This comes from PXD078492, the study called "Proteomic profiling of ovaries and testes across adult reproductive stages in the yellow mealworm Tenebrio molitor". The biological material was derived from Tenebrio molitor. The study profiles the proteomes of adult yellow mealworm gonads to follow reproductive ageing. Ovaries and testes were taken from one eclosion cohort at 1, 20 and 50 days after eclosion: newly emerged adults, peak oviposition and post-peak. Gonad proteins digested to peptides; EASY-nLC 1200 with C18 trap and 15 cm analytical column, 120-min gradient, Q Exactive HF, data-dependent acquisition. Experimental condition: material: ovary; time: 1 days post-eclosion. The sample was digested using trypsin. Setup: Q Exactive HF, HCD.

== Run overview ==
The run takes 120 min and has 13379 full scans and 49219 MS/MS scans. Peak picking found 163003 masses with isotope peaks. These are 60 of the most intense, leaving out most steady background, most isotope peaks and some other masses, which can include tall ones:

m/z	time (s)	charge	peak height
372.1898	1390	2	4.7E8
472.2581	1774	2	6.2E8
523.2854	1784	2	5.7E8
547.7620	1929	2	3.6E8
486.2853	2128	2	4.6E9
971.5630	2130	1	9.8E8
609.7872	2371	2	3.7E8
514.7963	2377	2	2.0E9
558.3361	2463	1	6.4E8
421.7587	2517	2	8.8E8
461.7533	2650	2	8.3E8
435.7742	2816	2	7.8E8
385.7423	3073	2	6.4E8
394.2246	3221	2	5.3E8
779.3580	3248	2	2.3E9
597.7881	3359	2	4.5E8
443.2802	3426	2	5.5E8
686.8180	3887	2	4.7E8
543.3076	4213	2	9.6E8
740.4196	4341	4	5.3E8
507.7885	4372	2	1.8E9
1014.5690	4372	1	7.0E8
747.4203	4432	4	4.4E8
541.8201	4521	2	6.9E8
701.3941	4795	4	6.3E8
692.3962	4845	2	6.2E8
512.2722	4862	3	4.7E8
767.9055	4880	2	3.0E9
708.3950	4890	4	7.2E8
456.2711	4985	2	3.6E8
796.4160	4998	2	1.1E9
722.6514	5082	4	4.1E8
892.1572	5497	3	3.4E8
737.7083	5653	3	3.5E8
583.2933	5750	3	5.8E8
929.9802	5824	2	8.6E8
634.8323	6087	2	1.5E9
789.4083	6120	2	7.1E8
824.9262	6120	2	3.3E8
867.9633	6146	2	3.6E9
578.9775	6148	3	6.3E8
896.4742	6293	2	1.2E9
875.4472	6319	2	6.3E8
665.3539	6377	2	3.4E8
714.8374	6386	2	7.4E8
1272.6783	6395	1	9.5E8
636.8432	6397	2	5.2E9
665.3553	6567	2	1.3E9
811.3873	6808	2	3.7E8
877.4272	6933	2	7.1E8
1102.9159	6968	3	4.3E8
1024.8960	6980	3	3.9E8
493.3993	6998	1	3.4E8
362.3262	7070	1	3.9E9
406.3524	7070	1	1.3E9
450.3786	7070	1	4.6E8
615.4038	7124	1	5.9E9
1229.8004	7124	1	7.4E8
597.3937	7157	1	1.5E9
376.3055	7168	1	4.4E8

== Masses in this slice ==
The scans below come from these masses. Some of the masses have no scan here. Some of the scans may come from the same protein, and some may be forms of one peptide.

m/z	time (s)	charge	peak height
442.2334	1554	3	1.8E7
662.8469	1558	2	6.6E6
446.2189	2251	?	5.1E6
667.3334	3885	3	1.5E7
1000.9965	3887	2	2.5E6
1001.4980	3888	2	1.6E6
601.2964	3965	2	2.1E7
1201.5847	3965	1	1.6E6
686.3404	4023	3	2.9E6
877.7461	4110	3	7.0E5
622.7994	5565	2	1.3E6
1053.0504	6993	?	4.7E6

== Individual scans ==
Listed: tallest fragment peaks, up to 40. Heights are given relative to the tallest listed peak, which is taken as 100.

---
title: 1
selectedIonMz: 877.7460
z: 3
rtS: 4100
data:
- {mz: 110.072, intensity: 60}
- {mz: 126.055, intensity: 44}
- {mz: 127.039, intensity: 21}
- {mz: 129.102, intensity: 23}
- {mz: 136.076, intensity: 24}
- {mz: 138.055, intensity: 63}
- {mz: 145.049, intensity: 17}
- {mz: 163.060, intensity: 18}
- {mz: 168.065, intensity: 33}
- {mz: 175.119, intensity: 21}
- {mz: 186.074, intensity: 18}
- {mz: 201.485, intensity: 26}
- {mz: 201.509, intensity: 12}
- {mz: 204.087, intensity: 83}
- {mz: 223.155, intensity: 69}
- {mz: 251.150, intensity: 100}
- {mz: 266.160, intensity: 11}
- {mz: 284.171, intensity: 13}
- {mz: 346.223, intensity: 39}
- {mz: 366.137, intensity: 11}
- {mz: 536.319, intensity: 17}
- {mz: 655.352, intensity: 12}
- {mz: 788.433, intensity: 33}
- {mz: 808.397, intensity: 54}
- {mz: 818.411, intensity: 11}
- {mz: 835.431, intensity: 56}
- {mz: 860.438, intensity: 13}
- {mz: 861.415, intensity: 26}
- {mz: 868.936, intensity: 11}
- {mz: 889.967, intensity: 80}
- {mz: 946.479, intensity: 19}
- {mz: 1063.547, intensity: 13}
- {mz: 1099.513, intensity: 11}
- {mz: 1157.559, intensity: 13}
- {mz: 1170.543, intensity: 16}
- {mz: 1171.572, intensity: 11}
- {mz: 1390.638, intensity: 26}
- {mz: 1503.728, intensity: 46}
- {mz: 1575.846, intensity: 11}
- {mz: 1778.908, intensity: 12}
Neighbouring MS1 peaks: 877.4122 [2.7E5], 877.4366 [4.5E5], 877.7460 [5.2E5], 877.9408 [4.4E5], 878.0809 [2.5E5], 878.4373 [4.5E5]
Identified fragments:
m/z 175.119: y(1)
m/z 1063.547: y(8)
m/z 788.433: b(7)
m/z 138.055: HexNAc fragment
m/z 168.065: HexNAc-2H2O
m/z 186.074: HexNAc-H2O
m/z 204.087: HexNAc
m/z 366.137: HexHexNAc
m/z 889.967: Y1^2
m/z 1575.846: Y0
m/z 1778.908: Y1
Best hit: AN(HexNAc2Hex4)ITLQFDEQIKR selected as M+1, probable, 90%
From: Uncharacterized protein (GEV33_015547, A0A8J6H2Z4)

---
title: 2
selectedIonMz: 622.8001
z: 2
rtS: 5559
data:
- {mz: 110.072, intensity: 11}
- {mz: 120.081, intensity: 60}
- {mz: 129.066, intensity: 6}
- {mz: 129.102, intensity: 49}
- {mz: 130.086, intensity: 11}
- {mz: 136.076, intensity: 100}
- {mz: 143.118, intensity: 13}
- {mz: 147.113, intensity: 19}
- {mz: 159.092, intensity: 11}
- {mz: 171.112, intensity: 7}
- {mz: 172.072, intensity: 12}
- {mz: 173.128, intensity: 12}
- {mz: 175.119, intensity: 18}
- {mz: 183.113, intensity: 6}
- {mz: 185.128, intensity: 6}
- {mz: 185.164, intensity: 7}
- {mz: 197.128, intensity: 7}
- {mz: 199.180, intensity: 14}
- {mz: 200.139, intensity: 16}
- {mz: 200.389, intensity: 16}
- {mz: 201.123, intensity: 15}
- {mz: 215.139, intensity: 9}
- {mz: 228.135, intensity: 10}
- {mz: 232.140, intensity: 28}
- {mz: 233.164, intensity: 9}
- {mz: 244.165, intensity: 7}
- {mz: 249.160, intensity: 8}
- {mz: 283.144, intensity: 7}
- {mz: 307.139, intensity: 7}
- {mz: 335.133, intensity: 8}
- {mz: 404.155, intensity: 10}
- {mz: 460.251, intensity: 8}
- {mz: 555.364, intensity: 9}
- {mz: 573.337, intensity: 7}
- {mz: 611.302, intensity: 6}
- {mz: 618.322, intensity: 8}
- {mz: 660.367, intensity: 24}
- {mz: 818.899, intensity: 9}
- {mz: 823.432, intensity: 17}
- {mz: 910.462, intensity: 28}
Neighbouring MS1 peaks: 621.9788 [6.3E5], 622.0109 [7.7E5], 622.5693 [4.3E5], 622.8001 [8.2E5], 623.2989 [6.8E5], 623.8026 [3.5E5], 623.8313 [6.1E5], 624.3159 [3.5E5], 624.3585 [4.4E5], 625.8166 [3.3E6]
Identified fragments:
m/z 175.119: y(1)
m/z 232.140: y(2)
m/z 460.251: y(4)
m/z 573.337: y(5)
m/z 660.367: y(6)
m/z 823.432: y(7)
m/z 910.462: y(8)
m/z 172.072: b(2)
m/z 335.133: b(3)
m/z 404.155: b(4)-H2O
m/z 307.139: a(3)
m/z 173.128: internal-SI-CO
m/z 183.113: internal-SI-H2O
m/z 201.123: internal-SI
m/z 136.076: imm Y
Best hit: (carb)-GAYSYSIIDGR, likely, 80%
From: Uncharacterized protein (GEV33_015547, A0A8J6H2Z4), if the peptide is right

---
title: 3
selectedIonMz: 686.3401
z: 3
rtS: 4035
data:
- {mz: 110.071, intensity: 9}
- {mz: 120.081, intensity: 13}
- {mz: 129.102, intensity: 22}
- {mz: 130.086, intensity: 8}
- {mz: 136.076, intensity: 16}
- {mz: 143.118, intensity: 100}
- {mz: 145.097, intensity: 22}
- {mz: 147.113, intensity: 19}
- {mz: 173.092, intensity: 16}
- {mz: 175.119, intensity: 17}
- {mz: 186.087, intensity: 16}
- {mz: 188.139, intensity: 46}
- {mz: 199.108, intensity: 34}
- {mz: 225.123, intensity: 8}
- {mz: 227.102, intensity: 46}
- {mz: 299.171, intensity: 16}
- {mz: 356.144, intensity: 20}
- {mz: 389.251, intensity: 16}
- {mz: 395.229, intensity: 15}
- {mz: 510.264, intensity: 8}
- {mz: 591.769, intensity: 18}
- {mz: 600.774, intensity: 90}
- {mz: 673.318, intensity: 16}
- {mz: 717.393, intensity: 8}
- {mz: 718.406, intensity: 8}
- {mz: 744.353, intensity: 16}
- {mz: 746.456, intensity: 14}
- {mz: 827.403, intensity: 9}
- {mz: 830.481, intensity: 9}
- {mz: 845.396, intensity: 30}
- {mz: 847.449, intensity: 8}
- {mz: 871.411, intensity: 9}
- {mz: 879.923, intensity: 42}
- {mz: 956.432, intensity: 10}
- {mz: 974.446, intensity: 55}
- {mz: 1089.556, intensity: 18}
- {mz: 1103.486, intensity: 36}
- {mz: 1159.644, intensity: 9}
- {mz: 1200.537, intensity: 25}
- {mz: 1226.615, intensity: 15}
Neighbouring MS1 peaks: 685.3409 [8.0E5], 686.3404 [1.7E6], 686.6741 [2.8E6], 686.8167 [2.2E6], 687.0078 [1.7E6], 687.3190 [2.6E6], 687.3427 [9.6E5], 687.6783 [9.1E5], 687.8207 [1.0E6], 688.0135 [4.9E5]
Identified fragments:
m/z 175.119: y(1)
m/z 389.251: y(3)
m/z 718.406: y(6)
m/z 847.449: y(7)
m/z 1089.556: y(9)
m/z 1226.615: y(10)
m/z 879.923: y(15)^2
m/z 299.171: b(2)
m/z 871.411: y(15)-NH3^2
m/z 143.118: a(1)
m/z 110.071: imm H
m/z 136.076: imm Y
Best hit: (cam)-LQPSANYHNQELTDLTR, unlikely, 35%
From: Uncharacterized protein (GEV33_015547, A0A8J6H2Z4), if the peptide is right

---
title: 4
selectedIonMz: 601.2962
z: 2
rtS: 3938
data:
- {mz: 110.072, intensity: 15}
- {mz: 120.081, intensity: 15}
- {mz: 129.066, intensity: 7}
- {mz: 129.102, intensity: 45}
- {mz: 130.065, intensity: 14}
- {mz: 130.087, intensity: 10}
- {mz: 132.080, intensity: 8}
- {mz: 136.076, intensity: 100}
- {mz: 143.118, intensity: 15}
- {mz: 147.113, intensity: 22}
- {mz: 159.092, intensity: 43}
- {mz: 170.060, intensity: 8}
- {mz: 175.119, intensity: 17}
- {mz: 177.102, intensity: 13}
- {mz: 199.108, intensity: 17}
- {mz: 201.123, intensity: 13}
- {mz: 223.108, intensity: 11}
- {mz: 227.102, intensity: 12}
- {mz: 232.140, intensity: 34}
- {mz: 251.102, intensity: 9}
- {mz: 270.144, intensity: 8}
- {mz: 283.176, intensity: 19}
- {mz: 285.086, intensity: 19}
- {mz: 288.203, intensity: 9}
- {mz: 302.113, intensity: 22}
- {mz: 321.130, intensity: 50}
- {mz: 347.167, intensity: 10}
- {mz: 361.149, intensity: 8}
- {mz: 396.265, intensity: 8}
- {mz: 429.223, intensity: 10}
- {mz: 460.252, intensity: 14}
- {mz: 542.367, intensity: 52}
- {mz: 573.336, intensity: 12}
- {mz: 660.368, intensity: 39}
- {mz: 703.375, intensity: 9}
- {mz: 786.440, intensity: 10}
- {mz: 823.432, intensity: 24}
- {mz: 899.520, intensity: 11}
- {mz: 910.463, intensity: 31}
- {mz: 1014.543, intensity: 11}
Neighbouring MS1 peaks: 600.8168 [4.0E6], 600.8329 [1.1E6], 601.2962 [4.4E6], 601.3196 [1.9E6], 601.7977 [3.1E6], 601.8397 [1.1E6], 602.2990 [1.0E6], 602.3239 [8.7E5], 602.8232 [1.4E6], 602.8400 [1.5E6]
Identified fragments:
m/z 175.119: y(1)
m/z 232.140: y(2)
m/z 347.167: y(3)
m/z 460.252: y(4)
m/z 573.336: y(5)
m/z 660.368: y(6)
m/z 823.432: y(7)
m/z 910.463: y(8)
m/z 129.066: b(2)
m/z 361.149: b(4)-H2O
m/z 136.076: imm Y
Best hit: GAYSYSIIDGR, confident, 99%
From: Uncharacterized protein (GEV33_015547, A0A8J6H2Z4)
Probably mixed in: WDIEDPGKLK (2+, m/z 600.82): y(1) 147.113, b(2) 302.113, y(5) 542.367, y(7) 786.440, y(8) 899.520, y(9) 1014.543

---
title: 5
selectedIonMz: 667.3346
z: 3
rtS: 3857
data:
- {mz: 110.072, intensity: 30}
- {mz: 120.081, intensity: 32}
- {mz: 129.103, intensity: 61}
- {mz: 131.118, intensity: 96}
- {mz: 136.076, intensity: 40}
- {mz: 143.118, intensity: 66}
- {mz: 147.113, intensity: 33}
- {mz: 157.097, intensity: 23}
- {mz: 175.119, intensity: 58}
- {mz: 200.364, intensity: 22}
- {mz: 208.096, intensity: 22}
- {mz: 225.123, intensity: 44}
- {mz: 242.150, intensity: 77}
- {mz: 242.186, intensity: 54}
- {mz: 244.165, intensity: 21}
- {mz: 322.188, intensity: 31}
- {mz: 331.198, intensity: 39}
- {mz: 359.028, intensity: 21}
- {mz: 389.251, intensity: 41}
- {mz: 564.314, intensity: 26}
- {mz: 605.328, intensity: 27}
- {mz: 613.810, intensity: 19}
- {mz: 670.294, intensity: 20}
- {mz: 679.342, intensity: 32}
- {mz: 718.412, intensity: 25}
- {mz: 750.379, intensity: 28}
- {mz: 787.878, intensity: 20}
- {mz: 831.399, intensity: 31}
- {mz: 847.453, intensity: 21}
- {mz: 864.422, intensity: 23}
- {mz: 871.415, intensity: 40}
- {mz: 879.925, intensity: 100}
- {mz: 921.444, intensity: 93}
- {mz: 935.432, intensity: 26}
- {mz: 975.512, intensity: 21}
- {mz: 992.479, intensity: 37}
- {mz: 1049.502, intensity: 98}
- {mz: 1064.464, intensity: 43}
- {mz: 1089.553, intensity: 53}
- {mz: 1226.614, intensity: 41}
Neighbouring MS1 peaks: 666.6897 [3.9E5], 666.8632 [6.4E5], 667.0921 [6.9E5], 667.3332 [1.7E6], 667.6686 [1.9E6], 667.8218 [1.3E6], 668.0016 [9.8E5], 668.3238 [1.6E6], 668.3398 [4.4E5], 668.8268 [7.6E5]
Identified fragments:
m/z 175.119: y(1)
m/z 389.251: y(3)
m/z 605.328: y(5)
m/z 718.412: y(6)
m/z 847.453: y(7)
m/z 975.512: y(8)
m/z 1089.553: y(9)
m/z 1226.614: y(10)
m/z 613.810: y(10)^2
m/z 787.878: y(13)^2
m/z 831.399: y(14)^2
m/z 879.925: y(15)^2
m/z 242.150: b(2)
m/z 871.415: y(15)-NH3^2
m/z 225.123: b(2)-NH3
m/z 670.294: internal-PSANYH
m/z 110.072: imm H
m/z 136.076: imm Y
Best hit: LQPSANYHNQELTDLTR, confident, 99%
From: Uncharacterized protein (GEV33_015547, A0A8J6H2Z4)
Probably mixed in: ADVGAGNADLEFR (2+, m/z 667.82): y(2) 322.188, y(4) 564.314, y(5) 679.342, y(6) 750.379, y(7) 864.422, y(8) 921.444, y(9) 992.479, y(10) 1049.502

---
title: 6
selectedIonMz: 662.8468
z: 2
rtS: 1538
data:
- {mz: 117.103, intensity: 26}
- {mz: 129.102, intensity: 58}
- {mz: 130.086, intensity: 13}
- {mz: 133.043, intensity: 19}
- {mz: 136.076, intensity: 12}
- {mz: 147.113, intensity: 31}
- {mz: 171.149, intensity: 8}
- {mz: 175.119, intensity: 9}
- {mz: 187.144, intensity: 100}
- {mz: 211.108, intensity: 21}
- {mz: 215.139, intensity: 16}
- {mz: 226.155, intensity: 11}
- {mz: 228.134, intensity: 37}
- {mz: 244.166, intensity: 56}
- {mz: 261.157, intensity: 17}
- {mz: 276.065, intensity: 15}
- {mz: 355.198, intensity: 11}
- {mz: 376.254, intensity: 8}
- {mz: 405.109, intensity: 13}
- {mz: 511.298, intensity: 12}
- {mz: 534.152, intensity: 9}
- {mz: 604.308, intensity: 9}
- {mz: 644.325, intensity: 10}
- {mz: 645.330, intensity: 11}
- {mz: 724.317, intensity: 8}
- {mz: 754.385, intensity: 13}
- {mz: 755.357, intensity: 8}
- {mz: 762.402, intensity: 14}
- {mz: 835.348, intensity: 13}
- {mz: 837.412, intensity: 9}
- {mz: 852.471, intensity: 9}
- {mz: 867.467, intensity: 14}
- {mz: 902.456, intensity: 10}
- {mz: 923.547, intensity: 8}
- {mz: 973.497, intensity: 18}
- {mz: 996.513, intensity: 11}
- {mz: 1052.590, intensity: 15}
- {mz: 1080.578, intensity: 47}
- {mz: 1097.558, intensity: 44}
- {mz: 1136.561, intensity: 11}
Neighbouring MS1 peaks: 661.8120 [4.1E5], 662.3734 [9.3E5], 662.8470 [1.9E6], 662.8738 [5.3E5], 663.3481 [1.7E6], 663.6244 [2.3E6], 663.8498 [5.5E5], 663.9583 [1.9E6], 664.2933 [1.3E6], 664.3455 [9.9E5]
Identified fragments:
m/z 147.113: y(1)
m/z 261.157: y(2)
m/z 511.298: y(4)
m/z 754.385: y(6)
m/z 867.467: y(7)
m/z 996.513: y(8)
m/z 1097.558: y(9)
m/z 228.134: b(2)
m/z 129.102: y(1)-H2O
m/z 130.086: y(1)-NH3
m/z 604.308: y(10)-H2O^2
m/z 211.108: b(2)-NH3
Best hit: VQTELNEHLNK, confident, 99%
From: Uncharacterized protein (GEV33_015547, A0A8J6H2Z4)

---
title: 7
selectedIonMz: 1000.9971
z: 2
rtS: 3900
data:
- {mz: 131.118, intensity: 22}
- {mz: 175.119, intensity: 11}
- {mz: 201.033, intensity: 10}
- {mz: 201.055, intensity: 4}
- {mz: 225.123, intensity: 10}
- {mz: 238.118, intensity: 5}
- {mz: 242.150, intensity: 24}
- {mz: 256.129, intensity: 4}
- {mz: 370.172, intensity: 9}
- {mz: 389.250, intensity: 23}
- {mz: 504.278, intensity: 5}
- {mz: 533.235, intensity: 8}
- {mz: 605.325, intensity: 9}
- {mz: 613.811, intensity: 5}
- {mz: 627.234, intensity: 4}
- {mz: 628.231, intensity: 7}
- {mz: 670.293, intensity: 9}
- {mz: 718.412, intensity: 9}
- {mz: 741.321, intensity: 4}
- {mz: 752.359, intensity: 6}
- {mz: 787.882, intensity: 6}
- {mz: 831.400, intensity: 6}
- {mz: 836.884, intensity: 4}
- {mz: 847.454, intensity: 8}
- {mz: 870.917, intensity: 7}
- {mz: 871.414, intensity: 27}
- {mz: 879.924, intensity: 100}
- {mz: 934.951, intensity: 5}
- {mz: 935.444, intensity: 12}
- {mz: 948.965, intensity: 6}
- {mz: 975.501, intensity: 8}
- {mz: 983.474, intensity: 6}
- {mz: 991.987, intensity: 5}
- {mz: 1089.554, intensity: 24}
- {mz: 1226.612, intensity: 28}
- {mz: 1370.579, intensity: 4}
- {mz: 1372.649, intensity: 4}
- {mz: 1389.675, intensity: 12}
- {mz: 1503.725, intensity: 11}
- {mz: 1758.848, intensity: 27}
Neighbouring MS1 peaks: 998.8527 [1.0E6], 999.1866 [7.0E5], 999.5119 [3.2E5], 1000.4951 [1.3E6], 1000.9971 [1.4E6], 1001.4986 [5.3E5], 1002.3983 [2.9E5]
Identified fragments:
m/z 175.119: y(1)
m/z 389.250: y(3)
m/z 504.278: y(4)
m/z 605.325: y(5)
m/z 718.412: y(6)
m/z 847.454: y(7)
m/z 1089.554: y(9)
m/z 1226.612: y(10)
m/z 613.811: y(10)^2
m/z 1389.675: y(11)
m/z 1503.725: y(12)
m/z 752.359: y(12)^2
m/z 787.882: y(13)^2
m/z 831.400: y(14)^2
m/z 1758.848: y(15)
m/z 879.924: y(15)^2
m/z 242.150: b(2)
m/z 1372.649: y(11)-NH3
m/z 870.917: y(15)-H2O^2
m/z 871.414: y(15)-NH3^2
m/z 934.951: y(16)-H2O^2
m/z 935.444: y(16)-NH3^2
m/z 225.123: b(2)-NH3
m/z 991.987: parent-NH3^2
m/z 238.118: internal-PSA-H2O
m/z 256.129: internal-PSA
m/z 370.172: internal-PSAN
m/z 533.235: internal-PSANY
m/z 670.293: internal-PSANYH
Best hit: LQPSANYHNQELTDLTR selected as M+1, confident, 99%
From: Uncharacterized protein (GEV33_015547, A0A8J6H2Z4)

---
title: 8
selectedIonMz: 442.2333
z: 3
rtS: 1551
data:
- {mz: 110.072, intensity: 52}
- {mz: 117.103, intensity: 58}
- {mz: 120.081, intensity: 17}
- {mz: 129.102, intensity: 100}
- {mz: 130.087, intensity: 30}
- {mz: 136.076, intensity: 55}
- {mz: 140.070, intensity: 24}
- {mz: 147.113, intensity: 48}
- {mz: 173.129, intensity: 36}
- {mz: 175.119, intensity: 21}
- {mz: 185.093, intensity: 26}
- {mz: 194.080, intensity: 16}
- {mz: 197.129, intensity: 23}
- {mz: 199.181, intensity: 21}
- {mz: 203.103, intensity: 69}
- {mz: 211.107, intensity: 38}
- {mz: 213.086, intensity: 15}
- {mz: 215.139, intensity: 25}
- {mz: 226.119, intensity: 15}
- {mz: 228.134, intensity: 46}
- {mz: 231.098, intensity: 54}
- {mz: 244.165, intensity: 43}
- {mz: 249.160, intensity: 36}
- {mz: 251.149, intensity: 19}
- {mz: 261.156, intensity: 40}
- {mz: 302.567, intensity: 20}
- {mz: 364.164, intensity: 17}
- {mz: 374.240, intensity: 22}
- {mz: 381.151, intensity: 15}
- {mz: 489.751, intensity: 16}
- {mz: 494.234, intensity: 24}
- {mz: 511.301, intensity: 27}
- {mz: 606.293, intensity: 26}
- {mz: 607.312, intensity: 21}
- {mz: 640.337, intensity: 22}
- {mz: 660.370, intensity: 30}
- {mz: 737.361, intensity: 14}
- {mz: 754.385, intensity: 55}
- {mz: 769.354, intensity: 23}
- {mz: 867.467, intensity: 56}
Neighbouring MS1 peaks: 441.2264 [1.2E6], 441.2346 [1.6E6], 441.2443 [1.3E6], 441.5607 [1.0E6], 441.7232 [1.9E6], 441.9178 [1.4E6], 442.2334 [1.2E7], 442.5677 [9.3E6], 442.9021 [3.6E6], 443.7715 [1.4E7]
Same neutral mass as scan 6, in a different charge state and at about the same time. Recurring here: that scan's b(2), y(1), y(2), y(4), y(6) and y(7).
Identified fragments:
m/z 147.113: y(1)
m/z 261.156: y(2)
m/z 374.240: y(3)
m/z 511.301: y(4)
m/z 640.337: y(5)
m/z 754.385: y(6)
m/z 867.467: y(7)
m/z 228.134: b(2)
m/z 129.102: y(1)-H2O
m/z 130.087: y(1)-NH3
m/z 737.361: y(6)-NH3
m/z 489.751: y(8)-H2O^2
m/z 211.107: b(2)-NH3
m/z 381.151: internal-NEH
m/z 494.234: internal-LNEH
m/z 110.072: imm H
Best hit: VQTELNEHLNK, confident, 99%
From: Uncharacterized protein (GEV33_015547, A0A8J6H2Z4)

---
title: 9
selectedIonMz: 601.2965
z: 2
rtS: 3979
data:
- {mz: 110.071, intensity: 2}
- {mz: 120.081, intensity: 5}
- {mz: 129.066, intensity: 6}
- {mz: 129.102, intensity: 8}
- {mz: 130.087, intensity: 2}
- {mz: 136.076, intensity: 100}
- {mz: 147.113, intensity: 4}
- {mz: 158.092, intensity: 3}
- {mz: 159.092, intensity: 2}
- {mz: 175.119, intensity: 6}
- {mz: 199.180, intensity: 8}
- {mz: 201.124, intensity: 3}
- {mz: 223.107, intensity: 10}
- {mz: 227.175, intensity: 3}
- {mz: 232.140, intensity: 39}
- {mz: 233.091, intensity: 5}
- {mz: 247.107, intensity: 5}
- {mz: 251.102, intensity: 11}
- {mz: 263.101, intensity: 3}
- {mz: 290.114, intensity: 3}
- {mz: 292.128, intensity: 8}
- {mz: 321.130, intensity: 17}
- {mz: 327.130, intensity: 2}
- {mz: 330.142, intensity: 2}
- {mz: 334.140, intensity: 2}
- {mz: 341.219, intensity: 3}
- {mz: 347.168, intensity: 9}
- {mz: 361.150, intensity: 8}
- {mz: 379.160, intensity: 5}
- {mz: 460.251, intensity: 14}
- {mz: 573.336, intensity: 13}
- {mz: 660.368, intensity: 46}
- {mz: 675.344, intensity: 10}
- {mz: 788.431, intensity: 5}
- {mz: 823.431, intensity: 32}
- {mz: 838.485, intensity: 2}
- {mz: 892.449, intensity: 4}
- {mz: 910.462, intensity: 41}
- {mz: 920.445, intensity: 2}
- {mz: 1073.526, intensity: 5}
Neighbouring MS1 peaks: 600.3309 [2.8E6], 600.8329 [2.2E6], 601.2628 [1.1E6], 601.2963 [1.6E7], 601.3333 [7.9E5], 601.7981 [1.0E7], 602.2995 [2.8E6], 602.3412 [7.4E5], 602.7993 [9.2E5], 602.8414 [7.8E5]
Same precursor as scan 4. The peaks in common include scan 4's y(1), y(2), y(3), y(4), y(5), y(6), y(7) and y(8).
Identified fragments:
m/z 175.119: y(1)
m/z 232.140: y(2)
m/z 347.168: y(3)
m/z 460.251: y(4)
m/z 573.336: y(5)
m/z 660.368: y(6)
m/z 823.431: y(7)
m/z 910.462: y(8)
m/z 1073.526: y(9)
m/z 129.066: b(2)
m/z 292.128: b(3)
m/z 379.160: b(4)
m/z 158.092: y(1)-NH3
m/z 330.142: y(3)-NH3
m/z 892.449: y(8)-H2O
m/z 361.150: b(4)-H2O
m/z 199.180: internal-II-CO
m/z 201.124: internal-SI
m/z 223.107: internal-YS-CO
m/z 227.175: internal-II
m/z 233.091: internal-YS-H2O
m/z 251.102: internal-YS
m/z 136.076: imm Y
Best hit: GAYSYSIIDGR, confident, 99%
From: Uncharacterized protein (GEV33_015547, A0A8J6H2Z4)

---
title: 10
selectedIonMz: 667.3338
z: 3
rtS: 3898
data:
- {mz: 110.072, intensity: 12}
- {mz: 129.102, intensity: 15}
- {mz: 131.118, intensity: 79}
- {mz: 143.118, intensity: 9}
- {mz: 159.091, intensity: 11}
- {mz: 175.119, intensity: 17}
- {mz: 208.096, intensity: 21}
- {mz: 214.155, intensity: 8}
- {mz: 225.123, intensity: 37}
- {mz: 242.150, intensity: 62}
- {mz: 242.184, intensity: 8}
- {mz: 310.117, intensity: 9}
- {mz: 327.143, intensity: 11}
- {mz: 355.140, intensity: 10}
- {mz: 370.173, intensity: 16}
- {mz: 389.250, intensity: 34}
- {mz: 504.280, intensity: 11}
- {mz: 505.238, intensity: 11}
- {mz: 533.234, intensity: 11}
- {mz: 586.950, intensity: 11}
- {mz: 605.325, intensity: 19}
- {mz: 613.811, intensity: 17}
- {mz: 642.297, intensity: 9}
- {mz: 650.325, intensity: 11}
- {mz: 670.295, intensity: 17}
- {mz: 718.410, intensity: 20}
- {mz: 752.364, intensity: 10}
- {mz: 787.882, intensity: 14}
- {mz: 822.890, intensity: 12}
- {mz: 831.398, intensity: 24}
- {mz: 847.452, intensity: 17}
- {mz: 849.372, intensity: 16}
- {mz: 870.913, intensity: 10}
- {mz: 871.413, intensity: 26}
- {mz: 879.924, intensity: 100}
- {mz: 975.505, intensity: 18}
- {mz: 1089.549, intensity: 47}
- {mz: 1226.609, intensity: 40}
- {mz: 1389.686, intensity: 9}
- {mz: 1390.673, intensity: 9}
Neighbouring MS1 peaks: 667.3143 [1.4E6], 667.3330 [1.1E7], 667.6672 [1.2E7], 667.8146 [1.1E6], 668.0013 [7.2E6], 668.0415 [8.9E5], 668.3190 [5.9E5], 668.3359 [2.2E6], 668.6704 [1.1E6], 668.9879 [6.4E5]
Same precursor as scan 5. Recurring here: scan 5's y(7), y(8), y(9), y(10), y(10)^2, y(13)^2, y(14)^2 and y(15)^2.
Identified fragments:
m/z 175.119: y(1)
m/z 389.250: y(3)
m/z 504.280: y(4)
m/z 605.325: y(5)
m/z 718.410: y(6)
m/z 847.452: y(7)
m/z 975.505: y(8)
m/z 1089.549: y(9)
m/z 1226.609: y(10)
m/z 613.811: y(10)^2
m/z 1389.686: y(11)
m/z 752.364: y(12)^2
m/z 787.882: y(13)^2
m/z 831.398: y(14)^2
m/z 879.924: y(15)^2
m/z 586.950: y(15)^3
m/z 242.150: b(2)
m/z 822.890: y(14)-NH3^2
m/z 870.913: y(15)-H2O^2
m/z 871.413: y(15)-NH3^2
m/z 225.123: b(2)-NH3
m/z 214.155: a(2)
m/z 370.173: internal-PSAN
m/z 533.234: internal-PSANY
m/z 670.295: internal-PSANYH
m/z 110.072: imm H
Best hit: LQPSANYHNQELTDLTR, confident, 99%
From: Uncharacterized protein (GEV33_015547, A0A8J6H2Z4)

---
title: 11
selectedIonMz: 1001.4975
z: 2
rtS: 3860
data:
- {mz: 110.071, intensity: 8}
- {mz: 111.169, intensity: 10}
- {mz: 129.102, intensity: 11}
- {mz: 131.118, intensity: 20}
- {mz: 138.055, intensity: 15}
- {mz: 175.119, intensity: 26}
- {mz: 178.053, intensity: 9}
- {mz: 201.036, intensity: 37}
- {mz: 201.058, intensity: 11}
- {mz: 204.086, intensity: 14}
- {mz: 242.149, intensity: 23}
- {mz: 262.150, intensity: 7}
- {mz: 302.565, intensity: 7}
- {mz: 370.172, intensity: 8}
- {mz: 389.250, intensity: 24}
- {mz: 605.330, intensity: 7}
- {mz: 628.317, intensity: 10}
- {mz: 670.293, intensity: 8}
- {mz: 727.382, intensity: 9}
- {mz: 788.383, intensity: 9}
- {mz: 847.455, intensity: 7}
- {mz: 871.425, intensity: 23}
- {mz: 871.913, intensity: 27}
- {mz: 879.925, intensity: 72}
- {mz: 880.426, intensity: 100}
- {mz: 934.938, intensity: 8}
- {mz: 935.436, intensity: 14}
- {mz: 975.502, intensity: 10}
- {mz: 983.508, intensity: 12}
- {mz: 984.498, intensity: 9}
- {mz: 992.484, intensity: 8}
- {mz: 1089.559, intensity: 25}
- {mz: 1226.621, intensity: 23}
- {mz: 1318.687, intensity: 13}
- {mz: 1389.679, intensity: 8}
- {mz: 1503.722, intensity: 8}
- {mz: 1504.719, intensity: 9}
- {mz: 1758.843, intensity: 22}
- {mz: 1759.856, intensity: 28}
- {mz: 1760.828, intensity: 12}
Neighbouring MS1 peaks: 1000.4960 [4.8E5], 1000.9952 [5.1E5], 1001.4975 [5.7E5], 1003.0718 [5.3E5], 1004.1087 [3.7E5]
Identified fragments:
m/z 175.119: y(1)
m/z 389.250: y(3)
m/z 605.330: y(5)
m/z 847.455: y(7)
m/z 975.502: y(8)
m/z 1089.559: y(9)
m/z 1226.621: y(10)
m/z 1389.679: y(11)
m/z 1503.722: y(12)
m/z 1758.843: y(15)
m/z 879.925: y(15)^2
m/z 242.149: b(2)
m/z 871.425: y(15)-NH3^2
m/z 934.938: y(16)-H2O^2
m/z 935.436: y(16)-NH3^2
m/z 370.172: internal-PSAN
m/z 670.293: internal-PSANYH
m/z 110.071: imm H
m/z 880.426: y(15)^2 M+1
m/z 1504.719: y(12) M+1
m/z 1759.856: y(15) M+1
Best hit: LQPSANYHNQELTDLTR selected as M+2, confident, 99%
From: Uncharacterized protein (GEV33_015547, A0A8J6H2Z4)

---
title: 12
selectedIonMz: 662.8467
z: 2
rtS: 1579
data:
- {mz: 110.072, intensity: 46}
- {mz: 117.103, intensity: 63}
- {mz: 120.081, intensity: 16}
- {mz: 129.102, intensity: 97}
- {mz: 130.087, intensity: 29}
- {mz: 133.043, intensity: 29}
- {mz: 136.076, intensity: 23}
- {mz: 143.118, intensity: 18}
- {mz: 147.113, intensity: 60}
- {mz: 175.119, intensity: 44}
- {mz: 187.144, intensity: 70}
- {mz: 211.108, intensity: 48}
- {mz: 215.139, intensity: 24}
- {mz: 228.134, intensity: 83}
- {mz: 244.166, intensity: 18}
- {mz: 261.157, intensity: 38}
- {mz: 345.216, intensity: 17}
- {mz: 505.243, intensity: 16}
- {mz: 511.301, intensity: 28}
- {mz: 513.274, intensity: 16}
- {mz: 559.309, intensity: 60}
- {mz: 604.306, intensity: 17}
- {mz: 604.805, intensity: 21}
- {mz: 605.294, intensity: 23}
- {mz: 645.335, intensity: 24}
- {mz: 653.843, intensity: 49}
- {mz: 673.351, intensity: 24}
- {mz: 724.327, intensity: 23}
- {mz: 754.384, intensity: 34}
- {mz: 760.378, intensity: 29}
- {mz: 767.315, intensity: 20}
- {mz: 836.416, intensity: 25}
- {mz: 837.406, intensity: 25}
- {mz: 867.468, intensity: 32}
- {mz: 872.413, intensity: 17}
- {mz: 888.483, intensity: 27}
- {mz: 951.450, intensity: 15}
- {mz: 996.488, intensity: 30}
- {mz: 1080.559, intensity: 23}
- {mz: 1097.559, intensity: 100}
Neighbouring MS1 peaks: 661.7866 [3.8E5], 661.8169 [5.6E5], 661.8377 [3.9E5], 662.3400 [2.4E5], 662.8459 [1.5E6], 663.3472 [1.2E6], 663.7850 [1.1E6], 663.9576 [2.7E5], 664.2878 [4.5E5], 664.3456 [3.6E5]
The same precursor as scan 6. Recurring here: that scan's b(2), y(1), y(2), y(4), y(6), y(7) and y(9).
Identified fragments:
m/z 147.113: y(1)
m/z 261.157: y(2)
m/z 511.301: y(4)
m/z 754.384: y(6)
m/z 867.468: y(7)
m/z 1097.559: y(9)
m/z 228.134: b(2)
m/z 951.450: b(8)
m/z 129.102: y(1)-H2O
m/z 130.087: y(1)-NH3
m/z 604.306: y(10)-H2O^2
m/z 604.805: y(10)-NH3^2
m/z 211.108: b(2)-NH3
m/z 653.843: parent-H2O^2
m/z 110.072: imm H
Best hit: VQTELNEHLNK, confident, 99%
From: Uncharacterized protein (GEV33_015547, A0A8J6H2Z4)

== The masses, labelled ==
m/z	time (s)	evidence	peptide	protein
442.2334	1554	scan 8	VQTELNEHLNK	Uncharacterized protein (A0A8J6H2Z4)
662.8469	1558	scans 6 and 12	VQTELNEHLNK	Uncharacterized protein (A0A8J6H2Z4)
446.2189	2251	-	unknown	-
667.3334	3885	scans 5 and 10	LQPSANYHNQELTDLTR	Uncharacterized protein (A0A8J6H2Z4)
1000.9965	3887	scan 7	LQPSANYHNQELTDLTR selected as M+1	Uncharacterized protein (A0A8J6H2Z4)
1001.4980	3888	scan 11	LQPSANYHNQELTDLTR selected as M+2	Uncharacterized protein (A0A8J6H2Z4)
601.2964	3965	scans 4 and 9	GAYSYSIIDGR	Uncharacterized protein (A0A8J6H2Z4)
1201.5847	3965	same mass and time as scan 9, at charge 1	GAYSYSIIDGR	Uncharacterized protein (A0A8J6H2Z4)
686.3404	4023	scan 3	(cam)-LQPSANYHNQELTDLTR (only a guess)	Uncharacterized protein (A0A8J6H2Z4), if the peptide is right
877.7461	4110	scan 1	AN(HexNAc2Hex4)ITLQFDEQIKR selected as M+1	Uncharacterized protein (A0A8J6H2Z4)
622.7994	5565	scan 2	(carb)-GAYSYSIIDGR (uncertain)	Uncharacterized protein (A0A8J6H2Z4), if the peptide is right
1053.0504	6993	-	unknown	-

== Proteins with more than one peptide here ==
- Scans 1, 4, 5, 6, 7, 8, 9, 10, 11 and 12: 4 peptides of Uncharacterized protein (GEV33_015547, A0A8J6H2Z4). These scans cover residues 92-119, 216-226 and 262-274 of its 604 residues. Scans 2 and 3 may belong here too.